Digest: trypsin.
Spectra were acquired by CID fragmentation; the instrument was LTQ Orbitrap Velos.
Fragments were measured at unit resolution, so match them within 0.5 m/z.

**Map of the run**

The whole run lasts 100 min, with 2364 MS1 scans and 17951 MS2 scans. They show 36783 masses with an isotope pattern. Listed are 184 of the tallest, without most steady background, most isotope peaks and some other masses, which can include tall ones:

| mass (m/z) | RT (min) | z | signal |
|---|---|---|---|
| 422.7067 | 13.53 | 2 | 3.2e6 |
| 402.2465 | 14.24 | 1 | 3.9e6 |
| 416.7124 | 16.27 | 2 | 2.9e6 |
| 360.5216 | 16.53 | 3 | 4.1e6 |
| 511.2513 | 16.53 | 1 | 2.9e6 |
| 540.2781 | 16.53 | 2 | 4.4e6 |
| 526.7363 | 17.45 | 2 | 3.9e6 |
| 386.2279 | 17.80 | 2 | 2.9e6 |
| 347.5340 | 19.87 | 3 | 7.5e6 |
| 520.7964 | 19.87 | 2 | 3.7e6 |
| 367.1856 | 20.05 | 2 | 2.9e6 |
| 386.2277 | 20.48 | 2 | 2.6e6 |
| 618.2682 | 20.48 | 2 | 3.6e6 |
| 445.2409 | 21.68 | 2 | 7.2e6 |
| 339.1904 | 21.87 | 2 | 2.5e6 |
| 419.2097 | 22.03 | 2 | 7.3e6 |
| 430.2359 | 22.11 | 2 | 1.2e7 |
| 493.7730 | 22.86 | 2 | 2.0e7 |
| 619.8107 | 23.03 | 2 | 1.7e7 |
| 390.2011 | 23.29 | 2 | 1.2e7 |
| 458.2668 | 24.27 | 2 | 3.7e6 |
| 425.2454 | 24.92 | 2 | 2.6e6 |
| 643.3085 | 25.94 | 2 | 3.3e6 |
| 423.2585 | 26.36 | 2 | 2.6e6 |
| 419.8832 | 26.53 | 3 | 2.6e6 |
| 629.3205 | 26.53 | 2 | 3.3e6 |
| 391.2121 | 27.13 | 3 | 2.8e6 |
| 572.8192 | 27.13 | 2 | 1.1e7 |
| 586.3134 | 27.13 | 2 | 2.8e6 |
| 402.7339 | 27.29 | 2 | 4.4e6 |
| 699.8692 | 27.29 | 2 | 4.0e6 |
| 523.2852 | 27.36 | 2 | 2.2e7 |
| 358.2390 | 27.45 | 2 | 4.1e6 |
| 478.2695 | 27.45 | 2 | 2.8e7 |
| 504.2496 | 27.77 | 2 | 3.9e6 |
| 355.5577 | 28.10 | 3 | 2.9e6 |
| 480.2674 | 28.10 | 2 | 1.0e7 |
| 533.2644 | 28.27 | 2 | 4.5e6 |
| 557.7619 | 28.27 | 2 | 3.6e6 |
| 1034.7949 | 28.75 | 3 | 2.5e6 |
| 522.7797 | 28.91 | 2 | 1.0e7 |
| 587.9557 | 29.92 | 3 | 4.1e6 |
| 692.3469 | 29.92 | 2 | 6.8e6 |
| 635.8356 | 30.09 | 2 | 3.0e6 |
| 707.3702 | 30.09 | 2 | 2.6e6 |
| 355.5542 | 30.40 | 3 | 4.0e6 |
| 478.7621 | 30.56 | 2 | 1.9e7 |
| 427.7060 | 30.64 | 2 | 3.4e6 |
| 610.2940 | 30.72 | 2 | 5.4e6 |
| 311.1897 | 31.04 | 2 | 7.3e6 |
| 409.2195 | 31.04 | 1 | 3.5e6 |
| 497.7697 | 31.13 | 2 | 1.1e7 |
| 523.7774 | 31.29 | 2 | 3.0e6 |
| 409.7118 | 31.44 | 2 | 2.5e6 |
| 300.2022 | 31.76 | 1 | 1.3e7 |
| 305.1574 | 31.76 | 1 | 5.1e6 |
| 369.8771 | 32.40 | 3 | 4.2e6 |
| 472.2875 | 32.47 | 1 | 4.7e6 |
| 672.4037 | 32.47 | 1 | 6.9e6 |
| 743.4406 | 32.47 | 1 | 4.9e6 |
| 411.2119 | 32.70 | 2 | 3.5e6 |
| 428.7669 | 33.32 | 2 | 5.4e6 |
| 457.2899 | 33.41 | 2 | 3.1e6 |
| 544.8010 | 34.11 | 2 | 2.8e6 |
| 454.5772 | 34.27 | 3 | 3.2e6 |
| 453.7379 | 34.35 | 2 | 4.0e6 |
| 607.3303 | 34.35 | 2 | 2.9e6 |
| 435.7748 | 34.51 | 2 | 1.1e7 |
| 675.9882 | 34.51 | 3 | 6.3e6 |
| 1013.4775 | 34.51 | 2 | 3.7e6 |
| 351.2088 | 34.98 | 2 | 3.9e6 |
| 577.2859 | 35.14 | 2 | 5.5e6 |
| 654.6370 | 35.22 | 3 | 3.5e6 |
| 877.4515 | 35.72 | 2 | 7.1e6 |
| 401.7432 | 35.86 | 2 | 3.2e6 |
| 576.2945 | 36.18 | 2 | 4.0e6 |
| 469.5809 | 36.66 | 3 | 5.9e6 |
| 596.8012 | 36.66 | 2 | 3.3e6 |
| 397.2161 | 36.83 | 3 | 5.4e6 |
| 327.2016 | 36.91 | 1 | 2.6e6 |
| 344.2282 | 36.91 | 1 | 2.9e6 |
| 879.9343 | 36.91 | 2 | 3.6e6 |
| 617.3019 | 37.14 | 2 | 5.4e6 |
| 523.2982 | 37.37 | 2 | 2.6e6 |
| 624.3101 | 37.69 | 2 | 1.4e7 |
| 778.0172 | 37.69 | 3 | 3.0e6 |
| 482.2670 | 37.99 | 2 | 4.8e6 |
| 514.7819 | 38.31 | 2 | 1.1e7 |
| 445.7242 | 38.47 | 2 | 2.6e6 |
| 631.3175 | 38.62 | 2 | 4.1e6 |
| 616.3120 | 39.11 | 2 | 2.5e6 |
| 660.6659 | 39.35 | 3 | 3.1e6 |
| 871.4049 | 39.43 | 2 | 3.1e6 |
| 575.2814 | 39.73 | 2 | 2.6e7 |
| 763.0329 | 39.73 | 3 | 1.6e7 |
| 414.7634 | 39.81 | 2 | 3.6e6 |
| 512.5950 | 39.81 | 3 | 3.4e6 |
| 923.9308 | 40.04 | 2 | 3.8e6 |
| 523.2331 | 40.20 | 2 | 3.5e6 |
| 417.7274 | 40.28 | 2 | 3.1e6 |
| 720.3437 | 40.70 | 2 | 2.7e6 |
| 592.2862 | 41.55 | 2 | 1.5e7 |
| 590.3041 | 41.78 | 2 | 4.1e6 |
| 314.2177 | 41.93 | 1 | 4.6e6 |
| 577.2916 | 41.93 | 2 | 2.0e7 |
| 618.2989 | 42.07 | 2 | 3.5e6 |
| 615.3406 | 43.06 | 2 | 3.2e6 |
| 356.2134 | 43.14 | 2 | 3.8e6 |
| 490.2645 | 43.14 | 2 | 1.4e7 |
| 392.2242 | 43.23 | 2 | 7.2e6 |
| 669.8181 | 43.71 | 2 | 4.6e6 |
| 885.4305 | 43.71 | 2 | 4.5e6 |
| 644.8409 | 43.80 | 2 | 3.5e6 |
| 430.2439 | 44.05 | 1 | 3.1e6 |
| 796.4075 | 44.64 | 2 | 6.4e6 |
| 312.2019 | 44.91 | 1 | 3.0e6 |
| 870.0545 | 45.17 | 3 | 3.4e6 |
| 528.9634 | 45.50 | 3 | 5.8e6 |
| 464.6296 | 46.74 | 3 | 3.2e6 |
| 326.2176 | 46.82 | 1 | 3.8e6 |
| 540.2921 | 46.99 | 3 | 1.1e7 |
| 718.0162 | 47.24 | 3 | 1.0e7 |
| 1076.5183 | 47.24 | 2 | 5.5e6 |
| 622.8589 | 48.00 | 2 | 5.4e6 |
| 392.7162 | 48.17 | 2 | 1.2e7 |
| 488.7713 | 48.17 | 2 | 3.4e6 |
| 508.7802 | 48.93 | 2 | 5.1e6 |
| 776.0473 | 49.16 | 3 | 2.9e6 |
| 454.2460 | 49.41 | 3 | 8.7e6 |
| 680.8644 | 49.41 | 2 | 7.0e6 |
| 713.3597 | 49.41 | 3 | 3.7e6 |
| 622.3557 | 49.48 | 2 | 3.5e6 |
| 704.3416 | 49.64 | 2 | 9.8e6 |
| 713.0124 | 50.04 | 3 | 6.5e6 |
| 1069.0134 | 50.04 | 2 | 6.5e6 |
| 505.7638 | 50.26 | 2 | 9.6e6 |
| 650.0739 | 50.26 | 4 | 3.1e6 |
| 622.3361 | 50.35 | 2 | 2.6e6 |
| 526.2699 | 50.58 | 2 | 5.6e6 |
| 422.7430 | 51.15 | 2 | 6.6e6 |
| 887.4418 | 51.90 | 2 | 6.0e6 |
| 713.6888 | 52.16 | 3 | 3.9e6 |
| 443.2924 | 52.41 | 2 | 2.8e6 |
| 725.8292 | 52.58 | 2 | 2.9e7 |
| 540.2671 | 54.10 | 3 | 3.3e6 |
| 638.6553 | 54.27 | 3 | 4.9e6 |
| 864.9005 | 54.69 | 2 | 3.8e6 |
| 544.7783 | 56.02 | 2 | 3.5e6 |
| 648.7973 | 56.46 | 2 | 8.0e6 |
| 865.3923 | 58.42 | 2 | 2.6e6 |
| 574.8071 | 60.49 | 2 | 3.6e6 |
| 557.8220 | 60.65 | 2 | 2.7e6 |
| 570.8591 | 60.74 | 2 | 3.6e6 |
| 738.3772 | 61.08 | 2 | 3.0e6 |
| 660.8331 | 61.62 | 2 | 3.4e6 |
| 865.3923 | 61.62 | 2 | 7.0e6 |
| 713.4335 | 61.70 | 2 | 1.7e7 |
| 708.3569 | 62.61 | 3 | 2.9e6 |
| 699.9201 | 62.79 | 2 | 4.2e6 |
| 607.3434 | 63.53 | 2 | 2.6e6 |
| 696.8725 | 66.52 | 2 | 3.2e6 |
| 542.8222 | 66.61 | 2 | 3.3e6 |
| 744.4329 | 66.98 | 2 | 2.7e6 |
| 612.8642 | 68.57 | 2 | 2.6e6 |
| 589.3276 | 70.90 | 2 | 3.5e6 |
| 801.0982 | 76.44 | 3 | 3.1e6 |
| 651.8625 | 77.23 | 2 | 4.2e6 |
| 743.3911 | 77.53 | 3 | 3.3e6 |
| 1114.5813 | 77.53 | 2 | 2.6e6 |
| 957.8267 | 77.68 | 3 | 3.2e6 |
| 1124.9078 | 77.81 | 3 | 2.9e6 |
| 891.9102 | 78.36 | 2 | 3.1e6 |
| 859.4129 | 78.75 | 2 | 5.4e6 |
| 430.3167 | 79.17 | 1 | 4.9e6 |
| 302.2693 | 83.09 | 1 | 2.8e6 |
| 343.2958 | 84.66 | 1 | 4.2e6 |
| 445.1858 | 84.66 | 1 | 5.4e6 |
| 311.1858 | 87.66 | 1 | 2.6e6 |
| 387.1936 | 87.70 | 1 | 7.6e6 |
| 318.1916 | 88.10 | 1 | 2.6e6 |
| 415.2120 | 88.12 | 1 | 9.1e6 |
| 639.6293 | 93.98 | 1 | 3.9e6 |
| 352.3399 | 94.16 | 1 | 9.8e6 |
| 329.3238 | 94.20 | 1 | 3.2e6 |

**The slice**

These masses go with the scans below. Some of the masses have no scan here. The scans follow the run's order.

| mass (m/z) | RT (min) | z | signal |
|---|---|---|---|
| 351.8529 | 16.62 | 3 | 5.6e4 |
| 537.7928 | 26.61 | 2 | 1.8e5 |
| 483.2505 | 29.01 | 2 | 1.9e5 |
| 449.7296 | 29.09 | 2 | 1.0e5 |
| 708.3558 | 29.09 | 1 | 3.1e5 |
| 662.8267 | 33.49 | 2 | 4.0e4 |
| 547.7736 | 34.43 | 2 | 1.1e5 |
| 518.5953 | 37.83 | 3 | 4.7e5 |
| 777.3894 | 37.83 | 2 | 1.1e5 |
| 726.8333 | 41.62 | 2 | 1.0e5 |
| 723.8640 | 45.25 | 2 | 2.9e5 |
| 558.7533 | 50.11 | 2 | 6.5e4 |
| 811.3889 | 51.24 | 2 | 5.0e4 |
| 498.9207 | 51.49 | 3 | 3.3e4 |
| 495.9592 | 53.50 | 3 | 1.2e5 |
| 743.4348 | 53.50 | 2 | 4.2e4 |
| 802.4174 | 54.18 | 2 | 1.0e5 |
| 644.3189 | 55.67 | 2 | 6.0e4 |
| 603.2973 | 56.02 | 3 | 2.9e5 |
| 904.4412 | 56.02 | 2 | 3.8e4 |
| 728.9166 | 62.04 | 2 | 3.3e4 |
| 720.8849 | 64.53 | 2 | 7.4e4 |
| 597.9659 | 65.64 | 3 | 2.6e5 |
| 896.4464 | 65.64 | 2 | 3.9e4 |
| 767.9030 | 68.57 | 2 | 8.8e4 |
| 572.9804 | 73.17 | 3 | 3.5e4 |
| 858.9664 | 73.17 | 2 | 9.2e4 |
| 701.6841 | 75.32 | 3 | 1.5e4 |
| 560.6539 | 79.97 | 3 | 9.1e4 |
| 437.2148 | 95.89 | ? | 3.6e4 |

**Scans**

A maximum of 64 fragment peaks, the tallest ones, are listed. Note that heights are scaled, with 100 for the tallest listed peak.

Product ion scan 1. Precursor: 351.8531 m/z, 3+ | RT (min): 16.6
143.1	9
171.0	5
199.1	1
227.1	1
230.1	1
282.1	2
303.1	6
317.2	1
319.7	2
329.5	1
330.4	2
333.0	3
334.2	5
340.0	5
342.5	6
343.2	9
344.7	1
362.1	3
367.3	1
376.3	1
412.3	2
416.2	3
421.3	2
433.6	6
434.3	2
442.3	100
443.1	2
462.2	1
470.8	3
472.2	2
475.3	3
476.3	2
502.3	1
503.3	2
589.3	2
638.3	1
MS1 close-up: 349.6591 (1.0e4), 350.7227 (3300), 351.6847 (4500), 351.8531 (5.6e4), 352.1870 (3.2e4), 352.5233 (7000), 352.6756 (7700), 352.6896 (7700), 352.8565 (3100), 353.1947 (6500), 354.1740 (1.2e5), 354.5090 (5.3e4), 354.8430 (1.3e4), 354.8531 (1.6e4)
Sequences that fit:
  GISHDQIQR: highly likely
Fragment matches: [(442.3, "y7²⁺"), (143.1, "a2"), (303.1, "y2"), (171.0, "b2"), (333.0, "y8³⁺"), (416.2, "y3")]

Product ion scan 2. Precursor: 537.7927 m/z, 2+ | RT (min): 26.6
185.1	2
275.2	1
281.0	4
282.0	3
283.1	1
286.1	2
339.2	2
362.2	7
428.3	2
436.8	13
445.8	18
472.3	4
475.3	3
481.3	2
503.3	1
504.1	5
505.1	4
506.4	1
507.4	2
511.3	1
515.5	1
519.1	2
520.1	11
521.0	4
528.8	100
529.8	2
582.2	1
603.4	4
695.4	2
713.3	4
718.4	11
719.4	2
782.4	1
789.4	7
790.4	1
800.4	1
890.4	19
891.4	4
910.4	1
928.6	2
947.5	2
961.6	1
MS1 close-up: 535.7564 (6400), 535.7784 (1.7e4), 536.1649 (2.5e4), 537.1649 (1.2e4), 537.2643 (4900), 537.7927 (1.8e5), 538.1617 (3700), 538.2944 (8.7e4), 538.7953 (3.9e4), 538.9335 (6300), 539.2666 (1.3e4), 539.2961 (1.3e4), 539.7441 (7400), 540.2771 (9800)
Sequences that fit:
  LATADQLSQK: almost certain
Fragment matches: [(528.8, "parent-H2O²⁺"), (890.4, "y8"), (445.8, "y8²⁺"), (436.8, "y8-H2O²⁺"), (718.4, "y6"), (362.2, "y3"), (789.4, "y7"), (472.3, "b5"), (713.3, "b7"), (891.4, "y8 M+1"), (603.4, "y5"), (475.3, "y4"), (695.4, "b7-H2O"), (481.3, "y9²⁺"), (339.2, "b4-H2O"), (185.1, "b2"), (719.4, "y6 M+1"), (910.4, "b9-H2O"), (782.4, "b8-H2O"), (790.4, "y7 M+1"), (275.2, "y2"), (800.4, "b8")]

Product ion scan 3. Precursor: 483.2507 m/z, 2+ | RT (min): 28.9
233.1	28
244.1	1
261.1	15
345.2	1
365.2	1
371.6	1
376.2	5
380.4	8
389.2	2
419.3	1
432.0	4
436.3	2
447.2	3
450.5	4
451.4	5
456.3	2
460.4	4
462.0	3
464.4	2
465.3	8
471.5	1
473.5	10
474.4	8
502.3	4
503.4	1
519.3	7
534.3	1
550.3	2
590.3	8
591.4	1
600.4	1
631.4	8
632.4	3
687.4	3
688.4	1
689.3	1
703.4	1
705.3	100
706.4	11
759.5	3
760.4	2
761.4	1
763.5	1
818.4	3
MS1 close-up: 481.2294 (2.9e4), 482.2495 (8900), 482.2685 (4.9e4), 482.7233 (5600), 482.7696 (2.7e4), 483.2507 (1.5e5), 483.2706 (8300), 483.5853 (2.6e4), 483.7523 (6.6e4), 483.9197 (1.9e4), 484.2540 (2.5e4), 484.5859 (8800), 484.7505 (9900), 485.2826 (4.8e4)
Sequences that fit:
  FIDASSTPK: almost certain
Fragment matches: [(705.3, "y7"), (233.1, "a2"), (261.1, "b2"), (706.4, "y7 M+1"), (590.3, "y6"), (519.3, "y5"), (376.2, "b3"), (502.3, "y5-NH3"), (447.2, "b4"), (687.4, "y7-H2O"), (818.4, "y8"), (503.4, "y5-NH3 M+1"), (591.4, "y6 M+1"), (345.2, "y3"), (688.4, "y7-H2O M+1")]

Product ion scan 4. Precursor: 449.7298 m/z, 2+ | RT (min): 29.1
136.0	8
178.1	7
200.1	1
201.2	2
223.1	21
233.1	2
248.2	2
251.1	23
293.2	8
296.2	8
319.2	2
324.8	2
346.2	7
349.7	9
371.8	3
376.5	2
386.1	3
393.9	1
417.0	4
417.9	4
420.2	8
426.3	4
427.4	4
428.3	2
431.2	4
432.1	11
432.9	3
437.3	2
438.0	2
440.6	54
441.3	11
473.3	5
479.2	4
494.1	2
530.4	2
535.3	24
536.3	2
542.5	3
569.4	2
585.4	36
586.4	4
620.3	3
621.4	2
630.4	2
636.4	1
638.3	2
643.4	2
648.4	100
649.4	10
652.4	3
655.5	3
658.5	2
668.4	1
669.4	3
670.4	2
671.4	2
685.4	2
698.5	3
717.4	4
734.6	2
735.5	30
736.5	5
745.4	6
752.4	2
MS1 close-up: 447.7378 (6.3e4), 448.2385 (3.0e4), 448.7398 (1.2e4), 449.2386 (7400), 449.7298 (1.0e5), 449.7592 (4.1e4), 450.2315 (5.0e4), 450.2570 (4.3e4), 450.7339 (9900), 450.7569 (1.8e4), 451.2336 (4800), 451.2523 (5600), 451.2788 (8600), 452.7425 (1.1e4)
Sequences that fit:
  YSLDTATK: almost certain
Fragment matches: [(648.4, "y6"), (440.6, "parent-H2O²⁺"), (735.5, "y7"), (535.3, "y5"), (251.1, "b2"), (223.1, "a2"), (649.4, "y6 M+1"), (420.2, "y4"), (346.2, "b3-H2O"), (736.5, "y7 M+1"), (717.4, "y7-H2O"), (479.2, "b4"), (233.1, "b2-H2O"), (536.3, "y5 M+1")]

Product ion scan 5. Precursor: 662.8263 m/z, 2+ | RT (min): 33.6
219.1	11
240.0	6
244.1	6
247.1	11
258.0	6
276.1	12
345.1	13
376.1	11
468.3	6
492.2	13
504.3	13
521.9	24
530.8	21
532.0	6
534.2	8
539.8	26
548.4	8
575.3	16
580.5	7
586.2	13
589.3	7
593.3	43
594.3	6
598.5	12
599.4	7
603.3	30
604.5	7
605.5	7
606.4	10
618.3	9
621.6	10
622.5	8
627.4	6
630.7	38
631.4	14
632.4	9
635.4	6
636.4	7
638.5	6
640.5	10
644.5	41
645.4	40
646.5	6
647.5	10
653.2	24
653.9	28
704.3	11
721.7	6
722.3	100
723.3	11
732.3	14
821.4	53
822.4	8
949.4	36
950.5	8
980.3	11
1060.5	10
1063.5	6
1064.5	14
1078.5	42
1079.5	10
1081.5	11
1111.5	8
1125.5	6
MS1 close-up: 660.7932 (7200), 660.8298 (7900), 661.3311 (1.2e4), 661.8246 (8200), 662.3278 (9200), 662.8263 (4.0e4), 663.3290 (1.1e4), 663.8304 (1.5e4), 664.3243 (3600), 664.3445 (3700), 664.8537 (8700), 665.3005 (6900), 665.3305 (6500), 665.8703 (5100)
Sequences that fit:
  FVEQVETM(ox)TPK: almost certain
Fragment matches: [(722.3, "y6"), (821.4, "y7"), (593.3, "y5"), (1078.5, "y9"), (949.4, "y8"), (603.3, "b5"), (653.9, "parent-H2O²⁺"), (539.8, "y9²⁺"), (530.8, "y9-H2O²⁺"), (575.3, "a5 or y5-H2O"), (1064.5, "b9-NH3"), (732.3, "b6"), (586.2, "b5-NH3"), (504.3, "b4"), (345.1, "y3"), (492.2, "y4"), (980.3, "b8"), (723.3, "y6 M+1"), (704.3, "y6-H2O or a6"), (1081.5, "b9"), (247.1, "b2"), (376.1, "b3"), (219.1, "a2"), (1079.5, "y9 M+1"), (1060.5, "y9-H2O"), (950.5, "y8 M+1"), (822.4, "y7 M+1"), (589.3, "y10²⁺"), (604.5, "b5 M+1"), (1063.5, "b9-H2O"), (594.3, "y5 M+1"), (244.1, "y2")]

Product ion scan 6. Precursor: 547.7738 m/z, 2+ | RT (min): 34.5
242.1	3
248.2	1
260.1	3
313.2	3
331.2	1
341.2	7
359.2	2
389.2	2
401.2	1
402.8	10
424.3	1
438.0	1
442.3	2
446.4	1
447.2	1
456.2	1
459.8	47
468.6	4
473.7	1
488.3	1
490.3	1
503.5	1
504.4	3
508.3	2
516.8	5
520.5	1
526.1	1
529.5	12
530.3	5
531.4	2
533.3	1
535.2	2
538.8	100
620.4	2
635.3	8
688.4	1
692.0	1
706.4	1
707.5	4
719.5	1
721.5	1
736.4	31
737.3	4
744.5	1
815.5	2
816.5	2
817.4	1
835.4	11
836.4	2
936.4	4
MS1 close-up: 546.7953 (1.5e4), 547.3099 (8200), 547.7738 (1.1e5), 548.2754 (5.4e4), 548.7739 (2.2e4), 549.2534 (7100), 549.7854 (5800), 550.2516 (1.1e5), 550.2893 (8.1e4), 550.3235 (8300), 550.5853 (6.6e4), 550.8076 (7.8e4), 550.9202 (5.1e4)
Sequences that fit:
  TGTVTMDIEK: almost certain
Fragment matches: [(538.8, "parent-H2O²⁺"), (459.8, "y8-H2O²⁺"), (736.4, "y6"), (835.4, "y7"), (635.3, "y5"), (341.2, "b4-H2O"), (936.4, "y8"), (737.3, "y6 M+1"), (242.1, "b3-H2O"), (504.4, "y4"), (260.1, "b3"), (442.3, "b5-H2O"), (389.2, "y3"), (836.4, "y7 M+1")]

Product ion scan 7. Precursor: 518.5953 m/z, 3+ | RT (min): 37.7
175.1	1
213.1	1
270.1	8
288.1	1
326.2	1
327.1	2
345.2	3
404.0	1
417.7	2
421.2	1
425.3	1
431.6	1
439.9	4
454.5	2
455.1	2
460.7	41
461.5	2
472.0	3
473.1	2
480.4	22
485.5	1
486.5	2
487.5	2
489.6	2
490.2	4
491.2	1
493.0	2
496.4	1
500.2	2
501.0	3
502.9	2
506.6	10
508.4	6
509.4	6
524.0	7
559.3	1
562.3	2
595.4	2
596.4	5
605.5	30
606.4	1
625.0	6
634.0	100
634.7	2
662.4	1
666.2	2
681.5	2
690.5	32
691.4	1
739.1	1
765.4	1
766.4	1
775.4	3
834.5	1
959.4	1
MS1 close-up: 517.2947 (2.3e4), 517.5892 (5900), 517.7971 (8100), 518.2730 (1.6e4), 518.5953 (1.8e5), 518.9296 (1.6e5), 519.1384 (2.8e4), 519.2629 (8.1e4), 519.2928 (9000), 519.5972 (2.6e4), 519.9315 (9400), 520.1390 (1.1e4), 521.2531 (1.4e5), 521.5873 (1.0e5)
Sequences that fit:
  SSLGYSPSNVHVIGH: almost certain
Fragment matches: [(634.0, "y12²⁺"), (460.7, "y13³⁺"), (690.5, "y13²⁺"), (605.5, "y11²⁺"), (480.4, "y9²⁺"), (270.1, "b3-H2O"), (524.0, "y10²⁺"), (625.0, "y12-H2O²⁺"), (508.4, "b5"), (596.4, "y11-H2O²⁺"), (490.2, "b5-H2O"), (345.2, "b4"), (775.4, "y7"), (562.3, "y5"), (327.1, "b4-H2O"), (491.2, "b5-H2O M+1")]

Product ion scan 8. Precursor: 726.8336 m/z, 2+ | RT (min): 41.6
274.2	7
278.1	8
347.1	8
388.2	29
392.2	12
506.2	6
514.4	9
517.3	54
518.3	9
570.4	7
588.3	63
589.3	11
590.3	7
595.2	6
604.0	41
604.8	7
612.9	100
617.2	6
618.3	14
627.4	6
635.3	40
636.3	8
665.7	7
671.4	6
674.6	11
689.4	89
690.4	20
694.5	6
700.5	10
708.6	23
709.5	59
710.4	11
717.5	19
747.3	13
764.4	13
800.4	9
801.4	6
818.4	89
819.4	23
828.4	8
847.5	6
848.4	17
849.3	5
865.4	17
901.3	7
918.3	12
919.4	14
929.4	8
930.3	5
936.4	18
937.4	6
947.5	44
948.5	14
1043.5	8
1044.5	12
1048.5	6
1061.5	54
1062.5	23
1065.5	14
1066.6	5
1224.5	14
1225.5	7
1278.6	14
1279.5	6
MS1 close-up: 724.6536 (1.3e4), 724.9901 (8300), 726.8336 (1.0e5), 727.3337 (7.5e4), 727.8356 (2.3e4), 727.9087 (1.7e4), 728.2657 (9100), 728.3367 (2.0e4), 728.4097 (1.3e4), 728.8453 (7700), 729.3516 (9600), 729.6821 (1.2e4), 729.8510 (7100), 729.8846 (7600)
Sequences that fit:
  DLYNEETAENVR: almost certain
Fragment matches: [(612.9, "y10²⁺"), (689.4, "y6"), (818.4, "y7"), (588.3, "y5"), (1061.5, "y9"), (517.3, "y4"), (947.5, "y8"), (604.0, "y10-H2O²⁺"), (635.3, "b5"), (388.2, "y3"), (1062.5, "y9 M+1"), (819.4, "y7 M+1"), (690.4, "y6 M+1"), (936.4, "b8"), (865.4, "b7"), (848.4, "b7-NH3"), (1065.5, "b9"), (1224.5, "y10"), (618.3, "b5-NH3"), (948.5, "y8 M+1"), (1278.6, "b11"), (919.4, "b8-NH3"), (764.4, "b6"), (747.3, "b6-NH3"), (392.2, "b3"), (1044.5, "y9-NH3"), (918.3, "b8-H2O"), (589.3, "y5 M+1"), (800.4, "y7-H2O"), (518.3, "y4 M+1"), (1043.5, "y9-H2O"), (929.4, "y8-H2O"), (636.3, "b5 M+1"), (570.4, "y5-H2O"), (274.2, "y2"), (1225.5, "y10 M+1"), (506.2, "b4"), (617.2, "b5-H2O"), (937.4, "b8 M+1"), (847.5, "b7-H2O"), (1048.5, "b9-NH3"), (1279.5, "b11 M+1"), (671.4, "y6-H2O"), (1066.6, "b9 M+1"), (849.3, "b7-NH3 M+1")]

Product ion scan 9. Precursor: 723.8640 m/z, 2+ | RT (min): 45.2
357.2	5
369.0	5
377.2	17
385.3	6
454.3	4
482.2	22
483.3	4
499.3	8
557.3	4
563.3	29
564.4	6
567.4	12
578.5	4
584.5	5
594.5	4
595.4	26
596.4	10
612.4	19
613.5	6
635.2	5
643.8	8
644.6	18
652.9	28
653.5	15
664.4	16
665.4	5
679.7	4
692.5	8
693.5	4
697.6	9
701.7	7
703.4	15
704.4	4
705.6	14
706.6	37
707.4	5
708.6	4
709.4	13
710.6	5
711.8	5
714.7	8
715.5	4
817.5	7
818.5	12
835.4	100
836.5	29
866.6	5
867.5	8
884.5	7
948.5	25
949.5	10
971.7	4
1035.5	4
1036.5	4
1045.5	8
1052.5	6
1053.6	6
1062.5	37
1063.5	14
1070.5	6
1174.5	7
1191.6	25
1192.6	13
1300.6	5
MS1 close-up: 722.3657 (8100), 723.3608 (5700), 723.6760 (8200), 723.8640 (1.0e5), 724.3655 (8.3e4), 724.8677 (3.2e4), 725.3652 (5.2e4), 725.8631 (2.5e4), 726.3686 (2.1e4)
Sequences that fit:
  AAIENLNGTWTEK: almost certain
Fragment matches: [(835.4, "y7"), (1062.5, "y9"), (563.3, "y4"), (836.5, "y7 M+1"), (652.9, "y11²⁺"), (595.4, "b6-NH3"), (948.5, "y8"), (1191.6, "y10"), (482.2, "b5-NH3"), (612.4, "b6"), (377.2, "y3"), (664.4, "y5"), (703.4, "y6-H2O"), (1063.5, "y9 M+1"), (709.4, "b7-NH3"), (1192.6, "y10 M+1"), (818.5, "y7-NH3"), (949.5, "y8 M+1"), (596.4, "b6-NH3 M+1"), (714.7, "parent-H2O²⁺"), (499.3, "b5"), (867.5, "b9-NH3"), (1045.5, "y9-NH3"), (817.5, "y7-H2O"), (884.5, "b9"), (1174.5, "y10-NH3"), (1053.6, "b10-NH3"), (564.4, "y4 M+1"), (1052.5, "b10-H2O"), (385.3, "b4"), (613.5, "b6 M+1"), (1070.5, "b10"), (665.4, "y5 M+1"), (357.2, "a4"), (866.6, "b9-H2O"), (1300.6, "b12"), (710.6, "b7-NH3 M+1"), (594.5, "b6-H2O"), (483.3, "b5-NH3 M+1")]

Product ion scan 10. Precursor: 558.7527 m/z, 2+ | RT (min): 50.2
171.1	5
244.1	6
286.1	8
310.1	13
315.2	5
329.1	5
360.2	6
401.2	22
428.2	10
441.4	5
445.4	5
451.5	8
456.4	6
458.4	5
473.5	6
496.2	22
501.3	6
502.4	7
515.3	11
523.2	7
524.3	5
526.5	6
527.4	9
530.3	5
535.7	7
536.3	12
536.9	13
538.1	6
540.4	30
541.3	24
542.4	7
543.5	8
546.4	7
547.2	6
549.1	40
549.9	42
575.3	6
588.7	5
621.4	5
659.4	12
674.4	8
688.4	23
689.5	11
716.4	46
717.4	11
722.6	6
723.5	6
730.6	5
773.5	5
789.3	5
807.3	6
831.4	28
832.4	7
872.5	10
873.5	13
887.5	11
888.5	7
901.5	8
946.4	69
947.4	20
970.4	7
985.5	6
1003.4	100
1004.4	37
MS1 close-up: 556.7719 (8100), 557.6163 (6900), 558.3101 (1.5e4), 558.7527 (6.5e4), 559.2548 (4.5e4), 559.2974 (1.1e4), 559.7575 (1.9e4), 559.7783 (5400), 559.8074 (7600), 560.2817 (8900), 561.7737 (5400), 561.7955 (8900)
Sequences that fit:
  IGDDGYWYK: almost certain
Fragment matches: [(1003.4, "y8"), (946.4, "y7"), (716.4, "y5"), (549.9, "parent-H2O²⁺"), (1004.4, "y8 M+1"), (831.4, "y6"), (401.2, "b4"), (496.2, "y3"), (947.4, "y7 M+1"), (310.1, "y2"), (659.4, "y4"), (717.4, "y5 M+1"), (286.1, "b3"), (502.4, "y8²⁺"), (970.4, "b8"), (832.4, "y6 M+1"), (985.5, "y8-H2O"), (807.3, "b7"), (789.3, "b7-H2O"), (621.4, "b6"), (171.1, "b2")]

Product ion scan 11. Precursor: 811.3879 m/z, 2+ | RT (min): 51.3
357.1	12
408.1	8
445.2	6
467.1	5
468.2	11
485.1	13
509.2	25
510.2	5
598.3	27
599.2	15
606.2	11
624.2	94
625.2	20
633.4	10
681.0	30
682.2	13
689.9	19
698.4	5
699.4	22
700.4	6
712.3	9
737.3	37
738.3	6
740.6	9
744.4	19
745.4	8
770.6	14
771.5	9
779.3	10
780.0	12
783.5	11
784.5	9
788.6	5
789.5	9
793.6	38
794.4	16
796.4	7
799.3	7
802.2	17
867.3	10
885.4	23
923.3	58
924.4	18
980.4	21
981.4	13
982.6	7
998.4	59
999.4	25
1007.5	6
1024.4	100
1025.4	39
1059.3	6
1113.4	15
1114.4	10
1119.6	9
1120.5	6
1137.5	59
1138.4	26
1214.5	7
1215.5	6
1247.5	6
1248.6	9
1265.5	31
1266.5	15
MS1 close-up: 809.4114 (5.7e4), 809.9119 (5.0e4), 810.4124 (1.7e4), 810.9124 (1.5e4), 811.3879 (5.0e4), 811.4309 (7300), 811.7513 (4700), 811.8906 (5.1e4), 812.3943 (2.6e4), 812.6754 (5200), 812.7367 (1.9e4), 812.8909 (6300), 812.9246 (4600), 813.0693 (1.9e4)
Sequences that fit:
  GGEIQLTDAIDTM(ox)NK: almost certain
Fragment matches: [(1024.4, "y9"), (624.2, "y5"), (998.4, "b10"), (1137.5, "y10"), (923.3, "y8"), (1025.4, "y9 M+1"), (737.3, "y6"), (1265.5, "y11"), (681.0, "y12-H2O²⁺"), (598.3, "b6"), (1138.4, "y10 M+1"), (509.2, "y4"), (999.4, "b10 M+1"), (885.4, "b9"), (699.4, "b7"), (980.4, "b10-H2O"), (625.2, "y5 M+1"), (689.9, "y12²⁺"), (924.4, "y8 M+1"), (802.2, "parent-H2O²⁺"), (1113.4, "b11"), (1266.5, "y11 M+1"), (485.1, "b5"), (357.1, "b4"), (606.2, "y5-H2O"), (468.2, "b5-NH3"), (867.3, "b9-H2O"), (633.4, "y11²⁺"), (1114.4, "b11 M+1"), (408.1, "y3"), (796.4, "b8-H2O"), (1214.5, "b12"), (700.4, "b7 M+1"), (738.3, "y6 M+1"), (1007.5, "y9-NH3"), (1215.5, "b12 M+1"), (1247.5, "y11-H2O"), (467.1, "b5-H2O"), (510.2, "y4 M+1")]

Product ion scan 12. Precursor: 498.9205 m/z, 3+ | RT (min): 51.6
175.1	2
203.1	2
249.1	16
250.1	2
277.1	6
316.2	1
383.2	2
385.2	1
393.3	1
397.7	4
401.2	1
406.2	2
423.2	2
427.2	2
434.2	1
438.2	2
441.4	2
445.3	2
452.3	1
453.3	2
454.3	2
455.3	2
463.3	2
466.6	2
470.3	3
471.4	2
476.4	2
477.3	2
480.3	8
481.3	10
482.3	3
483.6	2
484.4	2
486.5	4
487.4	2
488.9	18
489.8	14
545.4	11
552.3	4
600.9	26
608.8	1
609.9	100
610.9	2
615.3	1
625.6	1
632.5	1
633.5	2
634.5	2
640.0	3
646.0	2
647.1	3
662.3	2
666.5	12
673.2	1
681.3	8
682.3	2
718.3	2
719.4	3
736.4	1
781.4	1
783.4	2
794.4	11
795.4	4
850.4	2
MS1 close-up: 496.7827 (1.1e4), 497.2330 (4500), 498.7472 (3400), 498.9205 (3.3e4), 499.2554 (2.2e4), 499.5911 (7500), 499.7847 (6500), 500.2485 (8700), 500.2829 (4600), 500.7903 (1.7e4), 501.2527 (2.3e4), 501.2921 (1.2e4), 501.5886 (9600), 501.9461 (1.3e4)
Sequences that fit:
  YIELYEHITGEK: almost certain
Fragment matches: [(609.9, "y10²⁺"), (600.9, "y10-H2O²⁺"), (488.9, "y8²⁺"), (249.1, "a2"), (666.5, "y11²⁺"), (545.4, "y9²⁺"), (277.1, "b2")]

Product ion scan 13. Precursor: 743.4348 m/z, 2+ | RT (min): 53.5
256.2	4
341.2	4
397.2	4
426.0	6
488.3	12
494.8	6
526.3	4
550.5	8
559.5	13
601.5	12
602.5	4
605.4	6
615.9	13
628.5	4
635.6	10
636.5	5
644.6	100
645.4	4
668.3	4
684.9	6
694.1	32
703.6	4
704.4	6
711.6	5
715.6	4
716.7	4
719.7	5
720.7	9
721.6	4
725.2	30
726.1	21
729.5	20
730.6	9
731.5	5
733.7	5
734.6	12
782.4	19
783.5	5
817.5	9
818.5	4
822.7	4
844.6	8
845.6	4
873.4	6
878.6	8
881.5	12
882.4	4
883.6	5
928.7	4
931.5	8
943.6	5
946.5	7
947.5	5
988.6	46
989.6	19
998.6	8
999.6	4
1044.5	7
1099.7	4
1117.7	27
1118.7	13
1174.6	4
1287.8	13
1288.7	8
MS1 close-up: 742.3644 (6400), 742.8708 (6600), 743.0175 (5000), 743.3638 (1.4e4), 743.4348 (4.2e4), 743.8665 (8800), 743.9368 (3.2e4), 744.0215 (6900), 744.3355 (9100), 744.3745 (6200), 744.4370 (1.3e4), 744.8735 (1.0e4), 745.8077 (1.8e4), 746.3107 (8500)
Sequences that fit:
  VVGLEGSDKLSILR: almost certain
Fragment matches: [(644.6, "y12²⁺"), (988.6, "y9"), (694.1, "y13²⁺"), (1117.7, "y10"), (729.5, "y6"), (989.6, "y9 M+1"), (559.5, "y10²⁺"), (1287.8, "y12"), (1118.7, "y10 M+1"), (615.9, "y11²⁺"), (488.3, "y4"), (734.6, "parent-H2O²⁺"), (601.5, "y5"), (635.6, "y12-H2O²⁺"), (730.6, "y6 M+1"), (844.6, "y7"), (550.5, "y10-H2O²⁺"), (1288.7, "y12 M+1"), (931.5, "y8"), (998.6, "b10"), (494.8, "y9²⁺"), (711.6, "y6-H2O"), (1099.7, "y10-H2O"), (845.6, "y7 M+1"), (999.6, "b10 M+1"), (256.2, "b3"), (341.2, "a4"), (602.5, "y5 M+1")]

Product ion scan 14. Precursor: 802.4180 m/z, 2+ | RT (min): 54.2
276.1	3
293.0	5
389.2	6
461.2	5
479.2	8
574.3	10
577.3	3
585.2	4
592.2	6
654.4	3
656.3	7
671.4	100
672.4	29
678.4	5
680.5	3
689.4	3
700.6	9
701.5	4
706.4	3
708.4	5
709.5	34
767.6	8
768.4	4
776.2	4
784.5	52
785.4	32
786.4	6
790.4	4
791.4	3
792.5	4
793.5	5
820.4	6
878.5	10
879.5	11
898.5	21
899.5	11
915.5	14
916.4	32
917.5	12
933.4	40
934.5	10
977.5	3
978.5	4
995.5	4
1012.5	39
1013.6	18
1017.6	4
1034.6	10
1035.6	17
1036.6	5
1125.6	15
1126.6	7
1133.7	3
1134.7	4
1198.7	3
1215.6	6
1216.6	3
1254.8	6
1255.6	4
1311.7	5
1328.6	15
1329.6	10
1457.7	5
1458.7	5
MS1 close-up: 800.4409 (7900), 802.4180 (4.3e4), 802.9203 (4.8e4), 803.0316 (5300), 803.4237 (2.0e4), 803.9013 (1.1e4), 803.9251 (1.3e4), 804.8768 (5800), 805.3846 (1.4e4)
Sequences that fit:
  SVYEINNLPNAIEK: almost certain
Fragment matches: [(671.4, "y6"), (784.5, "y7"), (933.4, "b8"), (1012.5, "y9"), (709.5, "y12²⁺"), (916.4, "b8-NH3"), (785.4, "y7 M+1"), (672.4, "y6 M+1"), (898.5, "y8"), (1013.6, "y9 M+1"), (1328.6, "b12"), (1125.6, "y10"), (915.5, "b8-H2O"), (917.5, "b8-NH3 M+1"), (899.5, "y8 M+1"), (934.5, "b8 M+1"), (574.3, "y5 or b5-H2O"), (1329.6, "b12 M+1"), (479.2, "b4"), (820.4, "b7"), (1254.8, "y11"), (1215.6, "b11"), (592.2, "b5"), (389.2, "y3"), (1458.7, "b13 M+1"), (1457.7, "b13"), (461.2, "b4-H2O"), (793.5, "parent-H2O²⁺"), (678.4, "a6"), (1311.7, "b12-NH3"), (995.5, "y9-NH3"), (1255.6, "y11 M+1"), (706.4, "b6"), (689.4, "b6-NH3"), (1216.6, "b11 M+1"), (276.1, "y2"), (654.4, "y6-NH3"), (1198.7, "b11-NH3")]

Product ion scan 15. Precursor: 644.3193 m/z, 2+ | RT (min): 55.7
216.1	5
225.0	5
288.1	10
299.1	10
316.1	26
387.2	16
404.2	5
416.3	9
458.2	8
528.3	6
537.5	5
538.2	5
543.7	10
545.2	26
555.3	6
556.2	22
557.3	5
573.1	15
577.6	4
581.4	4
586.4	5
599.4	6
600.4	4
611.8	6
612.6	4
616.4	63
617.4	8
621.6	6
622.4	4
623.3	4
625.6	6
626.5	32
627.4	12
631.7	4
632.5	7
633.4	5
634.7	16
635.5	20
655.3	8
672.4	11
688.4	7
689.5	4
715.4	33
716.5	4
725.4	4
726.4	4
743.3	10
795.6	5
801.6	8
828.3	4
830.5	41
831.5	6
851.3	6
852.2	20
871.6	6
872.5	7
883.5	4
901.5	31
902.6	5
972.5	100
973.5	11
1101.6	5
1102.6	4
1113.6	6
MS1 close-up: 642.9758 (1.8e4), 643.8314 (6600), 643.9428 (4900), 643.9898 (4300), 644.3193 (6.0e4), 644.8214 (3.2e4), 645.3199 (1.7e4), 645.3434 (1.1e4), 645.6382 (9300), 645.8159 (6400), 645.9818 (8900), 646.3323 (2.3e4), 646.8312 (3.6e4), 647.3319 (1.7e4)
Sequences that fit:
  WEAADVAEQLR: almost certain
Fragment matches: [(972.5, "y9"), (616.4, "y5"), (830.5, "y7"), (715.4, "y6"), (901.5, "y8"), (316.1, "b2"), (545.2, "y4"), (556.2, "b5-NH3"), (635.5, "parent-H2O²⁺"), (387.2, "b3"), (573.1, "b5"), (672.4, "b6"), (973.5, "y9 M+1"), (743.3, "b7"), (288.1, "a2"), (416.3, "y3"), (617.4, "y5 M+1"), (458.2, "b4"), (872.5, "b8"), (1113.6, "b10"), (831.5, "y7 M+1"), (555.3, "b5-H2O"), (599.4, "y5-NH3"), (528.3, "y4-NH3"), (1101.6, "y10"), (902.6, "y8 M+1"), (557.3, "b5-NH3 M+1"), (883.5, "y8-H2O"), (1102.6, "y10 M+1"), (716.5, "y6 M+1"), (725.4, "b7-H2O")]

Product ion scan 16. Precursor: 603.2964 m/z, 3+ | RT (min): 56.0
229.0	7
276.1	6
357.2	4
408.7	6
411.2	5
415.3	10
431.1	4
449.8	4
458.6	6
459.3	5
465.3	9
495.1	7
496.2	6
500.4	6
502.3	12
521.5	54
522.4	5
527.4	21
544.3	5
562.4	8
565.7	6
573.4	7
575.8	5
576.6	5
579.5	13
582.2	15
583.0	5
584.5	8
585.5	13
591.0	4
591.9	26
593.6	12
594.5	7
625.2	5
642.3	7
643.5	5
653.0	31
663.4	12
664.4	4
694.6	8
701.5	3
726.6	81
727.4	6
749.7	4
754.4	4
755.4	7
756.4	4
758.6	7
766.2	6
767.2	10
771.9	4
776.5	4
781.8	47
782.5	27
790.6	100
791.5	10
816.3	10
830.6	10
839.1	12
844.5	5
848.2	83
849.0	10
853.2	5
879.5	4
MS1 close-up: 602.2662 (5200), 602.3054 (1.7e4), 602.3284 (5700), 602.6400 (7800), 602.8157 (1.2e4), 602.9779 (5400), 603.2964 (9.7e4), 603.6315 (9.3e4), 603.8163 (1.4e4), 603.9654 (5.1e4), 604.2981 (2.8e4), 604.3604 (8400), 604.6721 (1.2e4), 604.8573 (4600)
Sequences that fit:
  LDQFM(ox)DLIDKAPEEK: almost certain
Fragment matches: [(790.6, "y13²⁺"), (848.2, "y14²⁺"), (726.6, "y12²⁺"), (521.5, "y9²⁺ or y13-H2O³⁺"), (653.0, "y11²⁺"), (527.4, "y13³⁺"), (579.5, "y10²⁺"), (502.3, "y4"), (839.1, "y14-H2O²⁺"), (816.3, "y7"), (767.2, "b13²⁺"), (465.3, "y8²⁺"), (573.4, "y5"), (229.0, "b2"), (766.2, "b6"), (408.7, "y7²⁺"), (276.1, "y2"), (357.2, "b3"), (879.5, "b7"), (701.5, "y6")]

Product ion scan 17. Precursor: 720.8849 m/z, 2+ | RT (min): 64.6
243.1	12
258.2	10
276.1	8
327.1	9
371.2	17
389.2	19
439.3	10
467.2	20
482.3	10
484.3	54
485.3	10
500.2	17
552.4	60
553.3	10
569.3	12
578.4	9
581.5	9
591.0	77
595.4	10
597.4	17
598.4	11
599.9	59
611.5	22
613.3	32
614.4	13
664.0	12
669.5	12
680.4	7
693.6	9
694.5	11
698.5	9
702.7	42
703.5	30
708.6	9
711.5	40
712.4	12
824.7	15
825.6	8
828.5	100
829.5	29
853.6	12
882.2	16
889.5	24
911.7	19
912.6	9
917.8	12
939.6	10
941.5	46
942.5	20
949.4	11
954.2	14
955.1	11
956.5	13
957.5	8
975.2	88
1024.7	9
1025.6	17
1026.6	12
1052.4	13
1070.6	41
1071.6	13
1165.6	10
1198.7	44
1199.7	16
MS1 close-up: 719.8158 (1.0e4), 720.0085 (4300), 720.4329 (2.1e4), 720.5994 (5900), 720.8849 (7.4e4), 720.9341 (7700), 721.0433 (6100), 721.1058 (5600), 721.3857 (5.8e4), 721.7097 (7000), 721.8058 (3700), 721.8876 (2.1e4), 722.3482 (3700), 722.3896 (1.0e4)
Sequences that fit:
  LEQELIYYIEK: almost certain
Fragment matches: [(828.5, "y6"), (552.4, "y4"), (599.9, "y9²⁺"), (941.5, "y7"), (1198.7, "y9"), (1070.6, "y8"), (711.5, "parent-H2O²⁺"), (613.3, "b5"), (829.5, "y6 M+1"), (889.5, "b7"), (942.5, "y7 M+1"), (389.2, "y3"), (500.2, "b4"), (371.2, "b3"), (1199.7, "y9 M+1"), (1071.6, "y8 M+1"), (614.4, "b5 M+1"), (243.1, "b2"), (258.2, "y2-H2O"), (553.3, "y4 M+1"), (1165.6, "b9"), (482.3, "b4-H2O"), (595.4, "b5-H2O"), (276.1, "y2")]

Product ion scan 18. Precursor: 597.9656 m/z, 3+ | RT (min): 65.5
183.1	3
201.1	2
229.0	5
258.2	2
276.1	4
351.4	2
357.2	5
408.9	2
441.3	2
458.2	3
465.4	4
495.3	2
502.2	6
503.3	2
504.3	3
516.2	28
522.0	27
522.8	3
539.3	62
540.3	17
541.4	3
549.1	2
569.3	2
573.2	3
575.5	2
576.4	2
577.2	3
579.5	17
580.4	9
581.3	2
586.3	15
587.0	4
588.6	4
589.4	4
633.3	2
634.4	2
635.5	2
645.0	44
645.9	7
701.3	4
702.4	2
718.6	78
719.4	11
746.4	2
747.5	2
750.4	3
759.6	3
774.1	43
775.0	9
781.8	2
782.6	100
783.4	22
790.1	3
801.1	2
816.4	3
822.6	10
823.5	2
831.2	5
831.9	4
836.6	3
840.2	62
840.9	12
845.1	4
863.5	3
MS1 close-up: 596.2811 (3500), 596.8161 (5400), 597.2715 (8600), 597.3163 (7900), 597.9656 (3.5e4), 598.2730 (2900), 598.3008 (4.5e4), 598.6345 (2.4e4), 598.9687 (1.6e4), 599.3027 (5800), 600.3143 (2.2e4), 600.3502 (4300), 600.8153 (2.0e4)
Against scan 16, the neutral mass is about 15.99 Da lighter. Shared peaks include scan 16's b3, y2, y4, y5, y6, y7, y8²⁺ and y10²⁺. Shifted by that mass, divided by the ion's charge: scan 16's b6 to 750.4, b7 to 863.5, y11²⁺ to 645.0, y12²⁺ to 718.6, y13²⁺ to 782.6.
Sequences that fit:
  LDQFMDLIDKAPEEK: almost certain
Fragment matches: [(782.6, "y13²⁺"), (718.6, "y12²⁺"), (840.2, "y14²⁺"), (645.0, "y11²⁺"), (516.2, "y13-H2O³⁺"), (522.0, "y9²⁺ or y13³⁺"), (579.5, "y10²⁺"), (502.2, "y4"), (229.0, "b2"), (357.2, "b3"), (465.4, "y8²⁺"), (276.1, "y2"), (701.3, "y6"), (816.4, "y7"), (750.4, "b6"), (573.2, "y5"), (863.5, "b7"), (504.3, "b4"), (201.1, "a2"), (503.3, "y4 M+1"), (702.4, "y6 M+1")]

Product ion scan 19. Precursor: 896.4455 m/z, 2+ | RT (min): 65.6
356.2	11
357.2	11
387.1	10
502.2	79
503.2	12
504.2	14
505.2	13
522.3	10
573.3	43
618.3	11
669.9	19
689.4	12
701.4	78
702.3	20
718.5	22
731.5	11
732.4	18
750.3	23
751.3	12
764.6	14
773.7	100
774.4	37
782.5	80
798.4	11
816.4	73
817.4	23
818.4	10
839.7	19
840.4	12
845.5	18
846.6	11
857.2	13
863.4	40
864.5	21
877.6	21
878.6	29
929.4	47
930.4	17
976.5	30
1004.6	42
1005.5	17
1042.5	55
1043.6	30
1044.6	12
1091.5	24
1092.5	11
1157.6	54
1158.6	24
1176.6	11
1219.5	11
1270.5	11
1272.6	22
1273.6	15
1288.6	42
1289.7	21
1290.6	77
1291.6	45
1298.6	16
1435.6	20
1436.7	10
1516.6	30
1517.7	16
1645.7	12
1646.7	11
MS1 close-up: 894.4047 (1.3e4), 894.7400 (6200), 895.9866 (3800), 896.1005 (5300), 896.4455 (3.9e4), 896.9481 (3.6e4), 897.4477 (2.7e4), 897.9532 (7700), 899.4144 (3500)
Same neutral mass as scan 18, at another charge and at about the same time. Shared peaks include that scan's b7, y4, y5, y6, y7, y12²⁺, y13²⁺ and y14²⁺.
Sequences that fit:
  LDQFMDLIDKAPEEK: almost certain
Fragment matches: [(782.5, "y13²⁺"), (502.2, "y4"), (701.4, "y6"), (1290.6, "b11"), (816.4, "y7"), (1042.5, "y9"), (1157.6, "y10"), (929.4, "y8"), (1291.6, "b11 M+1"), (573.3, "y5"), (1288.6, "y11"), (863.4, "b7"), (1516.6, "b13"), (1043.6, "y9 M+1"), (976.5, "b8"), (1158.6, "y10 M+1"), (1091.5, "b9"), (750.3, "b6"), (817.4, "y7 M+1"), (718.5, "y12²⁺"), (1272.6, "b11-H2O"), (1289.7, "y11 M+1"), (864.5, "b7 M+1"), (702.3, "y6 M+1"), (1435.6, "y12"), (845.5, "b7-H2O"), (732.4, "b6-H2O"), (930.4, "y8 M+1"), (1517.7, "b13 M+1"), (504.2, "b4"), (751.3, "b6 M+1"), (503.2, "y4 M+1"), (840.4, "y14²⁺"), (1645.7, "b14"), (846.6, "b7-H2O M+1"), (357.2, "b3"), (1646.7, "b14 M+1"), (618.3, "b5-NH3"), (1092.5, "b9 M+1"), (1219.5, "b10"), (387.1, "y3-H2O"), (1436.7, "y12 M+1")]

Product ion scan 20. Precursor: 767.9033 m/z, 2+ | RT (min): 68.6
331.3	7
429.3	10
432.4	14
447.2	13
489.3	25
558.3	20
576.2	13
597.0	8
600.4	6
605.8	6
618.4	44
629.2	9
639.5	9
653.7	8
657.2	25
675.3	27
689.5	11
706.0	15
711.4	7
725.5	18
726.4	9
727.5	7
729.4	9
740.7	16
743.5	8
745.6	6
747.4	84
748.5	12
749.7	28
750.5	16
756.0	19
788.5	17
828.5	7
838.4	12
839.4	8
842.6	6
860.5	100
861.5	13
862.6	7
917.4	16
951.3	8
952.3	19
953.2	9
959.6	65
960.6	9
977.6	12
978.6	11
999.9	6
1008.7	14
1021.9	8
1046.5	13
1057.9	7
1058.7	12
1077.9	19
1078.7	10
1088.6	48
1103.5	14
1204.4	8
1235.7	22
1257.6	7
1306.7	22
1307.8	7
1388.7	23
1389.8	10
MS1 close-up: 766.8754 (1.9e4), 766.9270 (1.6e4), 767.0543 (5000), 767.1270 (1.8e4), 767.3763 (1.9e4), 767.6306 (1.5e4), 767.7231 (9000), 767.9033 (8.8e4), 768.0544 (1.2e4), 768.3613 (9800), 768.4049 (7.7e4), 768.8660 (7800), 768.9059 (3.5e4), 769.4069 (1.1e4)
Sequences that fit:
  EVAFEVLEEGTALK: almost certain
Fragment matches: [(860.5, "y8"), (747.4, "y7"), (959.6, "y9"), (1088.6, "y10"), (618.4, "y6"), (675.3, "b6"), (489.3, "y5"), (1388.7, "b13"), (1306.7, "y12"), (1235.7, "y11"), (558.3, "b5-H2O"), (788.5, "b7"), (917.4, "b8"), (1103.5, "b10"), (432.4, "y4"), (576.2, "b5"), (1046.5, "b9"), (861.5, "y8 M+1"), (447.2, "b4"), (748.5, "y7 M+1"), (1389.8, "b13 M+1"), (429.3, "b4-H2O"), (729.4, "y7-H2O"), (960.6, "y9 M+1"), (1257.6, "b12-H2O"), (331.3, "y3"), (1307.8, "y12 M+1"), (842.6, "y8-H2O"), (600.4, "y6-H2O")]

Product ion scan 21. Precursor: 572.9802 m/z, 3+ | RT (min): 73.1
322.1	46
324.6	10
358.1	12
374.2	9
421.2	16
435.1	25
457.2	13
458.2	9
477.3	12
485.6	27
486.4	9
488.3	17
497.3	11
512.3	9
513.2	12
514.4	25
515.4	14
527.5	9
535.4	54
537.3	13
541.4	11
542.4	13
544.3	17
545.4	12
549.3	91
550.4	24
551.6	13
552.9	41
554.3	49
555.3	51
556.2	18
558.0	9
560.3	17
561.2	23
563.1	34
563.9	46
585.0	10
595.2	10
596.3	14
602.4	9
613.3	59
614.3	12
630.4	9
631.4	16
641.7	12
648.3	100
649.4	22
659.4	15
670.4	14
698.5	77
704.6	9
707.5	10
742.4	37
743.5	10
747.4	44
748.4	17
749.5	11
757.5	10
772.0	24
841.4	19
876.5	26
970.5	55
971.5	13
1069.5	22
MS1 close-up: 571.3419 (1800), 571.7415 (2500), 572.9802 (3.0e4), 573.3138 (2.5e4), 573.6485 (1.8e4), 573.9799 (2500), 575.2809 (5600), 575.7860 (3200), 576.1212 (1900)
Sequences that fit:
  ASNQLVEVEVVNIFR: almost certain
Fragment matches: [(648.3, "y5"), (549.3, "y4"), (698.5, "b13²⁺"), (613.3, "b6"), (970.5, "b9"), (535.4, "b10²⁺"), (322.1, "y2"), (747.4, "y6"), (552.9, "y9²⁺"), (742.4, "b7"), (485.6, "b9²⁺"), (876.5, "y7"), (435.1, "y3"), (772.0, "b14²⁺"), (550.4, "y4 M+1"), (1069.5, "b10"), (649.4, "y5 M+1"), (841.4, "b8"), (488.3, "y8²⁺"), (748.4, "y6 M+1"), (421.2, "b8²⁺"), (631.4, "y5-NH3"), (971.5, "b9 M+1"), (614.3, "b6 M+1"), (585.0, "b11²⁺"), (743.5, "b7 M+1"), (374.2, "y6²⁺"), (602.4, "y10²⁺")]

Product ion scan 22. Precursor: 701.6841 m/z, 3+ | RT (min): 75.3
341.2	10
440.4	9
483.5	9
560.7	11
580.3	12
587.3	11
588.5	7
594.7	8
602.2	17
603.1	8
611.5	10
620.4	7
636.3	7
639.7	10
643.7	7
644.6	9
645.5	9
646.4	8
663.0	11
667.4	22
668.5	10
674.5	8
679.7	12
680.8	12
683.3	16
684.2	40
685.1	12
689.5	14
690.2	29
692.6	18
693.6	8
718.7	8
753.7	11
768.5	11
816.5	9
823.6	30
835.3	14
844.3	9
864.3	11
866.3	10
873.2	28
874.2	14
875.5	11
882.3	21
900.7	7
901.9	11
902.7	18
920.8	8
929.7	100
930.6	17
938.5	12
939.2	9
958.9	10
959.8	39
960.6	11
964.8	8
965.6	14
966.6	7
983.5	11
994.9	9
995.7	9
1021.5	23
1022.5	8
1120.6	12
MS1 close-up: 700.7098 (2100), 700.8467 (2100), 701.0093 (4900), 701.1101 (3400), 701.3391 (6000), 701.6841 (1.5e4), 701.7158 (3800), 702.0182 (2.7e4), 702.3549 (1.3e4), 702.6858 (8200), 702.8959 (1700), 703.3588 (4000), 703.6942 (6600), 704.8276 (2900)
Sequences that fit:
  VQLVGDDFFVTNTSYLER: almost certain
Fragment matches: [(929.7, "y16-H2O²⁺"), (1021.5, "b9"), (667.4, "y5"), (882.3, "y7 or y15²⁺"), (580.3, "y4"), (1120.6, "b10"), (938.5, "y16²⁺"), (768.5, "y6"), (983.5, "y8"), (611.5, "b11²⁺"), (341.2, "b3"), (844.3, "b15²⁺"), (440.4, "b4"), (1022.5, "b9 M+1"), (718.7, "b13²⁺"), (964.8, "b17²⁺"), (900.7, "b16²⁺")]

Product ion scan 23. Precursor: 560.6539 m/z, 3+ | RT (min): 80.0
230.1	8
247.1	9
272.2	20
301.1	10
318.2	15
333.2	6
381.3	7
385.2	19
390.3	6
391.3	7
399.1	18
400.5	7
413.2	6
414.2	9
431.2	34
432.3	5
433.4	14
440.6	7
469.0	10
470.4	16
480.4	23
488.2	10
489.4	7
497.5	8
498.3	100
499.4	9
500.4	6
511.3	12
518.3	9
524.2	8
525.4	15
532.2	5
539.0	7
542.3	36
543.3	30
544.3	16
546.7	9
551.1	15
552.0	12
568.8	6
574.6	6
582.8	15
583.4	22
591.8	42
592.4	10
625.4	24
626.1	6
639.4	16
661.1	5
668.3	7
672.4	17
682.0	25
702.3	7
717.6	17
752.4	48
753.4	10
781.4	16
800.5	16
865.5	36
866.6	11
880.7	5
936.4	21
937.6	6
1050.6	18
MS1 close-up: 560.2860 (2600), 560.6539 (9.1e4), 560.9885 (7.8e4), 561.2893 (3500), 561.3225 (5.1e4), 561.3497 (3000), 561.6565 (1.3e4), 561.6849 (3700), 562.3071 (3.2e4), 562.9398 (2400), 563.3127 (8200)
Sequences that fit:
  VTALIPWVQQILANN: almost certain
Fragment matches: [(498.3, "b5"), (431.2, "y4"), (682.0, "b12²⁺"), (625.4, "b11²⁺"), (480.4, "b5-H2O"), (272.2, "b3"), (385.2, "b4"), (717.6, "b13²⁺"), (672.4, "y6"), (470.4, "a5"), (800.5, "y7"), (781.4, "b7"), (544.3, "y5"), (318.2, "y3"), (247.1, "y2"), (414.2, "y4-NH3"), (499.4, "b5 M+1"), (230.1, "y2-NH3"), (391.3, "b7²⁺"), (568.8, "b10²⁺"), (413.2, "y4-H2O"), (432.3, "y4 M+1"), (880.7, "b8")]

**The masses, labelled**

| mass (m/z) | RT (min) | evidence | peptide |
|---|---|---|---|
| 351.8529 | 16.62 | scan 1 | GISHDQIQR |
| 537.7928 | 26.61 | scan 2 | LATADQLSQK |
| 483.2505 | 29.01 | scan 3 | FIDASSTPK |
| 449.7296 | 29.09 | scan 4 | YSLDTATK |
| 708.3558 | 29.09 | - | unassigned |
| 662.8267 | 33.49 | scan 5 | FVEQVETM(ox)TPK |
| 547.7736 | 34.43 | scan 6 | TGTVTMDIEK |
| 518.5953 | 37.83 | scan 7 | SSLGYSPSNVHVIGH |
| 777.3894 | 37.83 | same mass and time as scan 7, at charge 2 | SSLGYSPSNVHVIGH |
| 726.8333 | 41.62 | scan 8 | DLYNEETAENVR |
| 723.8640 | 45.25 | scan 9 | AAIENLNGTWTEK |
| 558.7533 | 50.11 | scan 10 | IGDDGYWYK |
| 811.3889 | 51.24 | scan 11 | GGEIQLTDAIDTM(ox)NK |
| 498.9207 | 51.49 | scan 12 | YIELYEHITGEK |
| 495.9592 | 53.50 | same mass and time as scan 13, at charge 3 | VVGLEGSDKLSILR |
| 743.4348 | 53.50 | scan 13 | VVGLEGSDKLSILR |
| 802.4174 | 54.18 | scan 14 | SVYEINNLPNAIEK |
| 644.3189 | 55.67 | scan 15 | WEAADVAEQLR |
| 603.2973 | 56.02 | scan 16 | LDQFM(ox)DLIDKAPEEK |
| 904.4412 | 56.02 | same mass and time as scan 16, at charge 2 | LDQFM(ox)DLIDKAPEEK |
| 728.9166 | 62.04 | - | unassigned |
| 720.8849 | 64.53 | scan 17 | LEQELIYYIEK |
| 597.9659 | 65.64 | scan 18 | LDQFMDLIDKAPEEK |
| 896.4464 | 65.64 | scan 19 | LDQFMDLIDKAPEEK |
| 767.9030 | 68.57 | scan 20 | EVAFEVLEEGTALK |
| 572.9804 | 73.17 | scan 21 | ASNQLVEVEVVNIFR |
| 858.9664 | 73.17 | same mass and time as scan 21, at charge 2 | ASNQLVEVEVVNIFR |
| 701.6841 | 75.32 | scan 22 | VQLVGDDFFVTNTSYLER |
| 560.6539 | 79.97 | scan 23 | VTALIPWVQQILANN |
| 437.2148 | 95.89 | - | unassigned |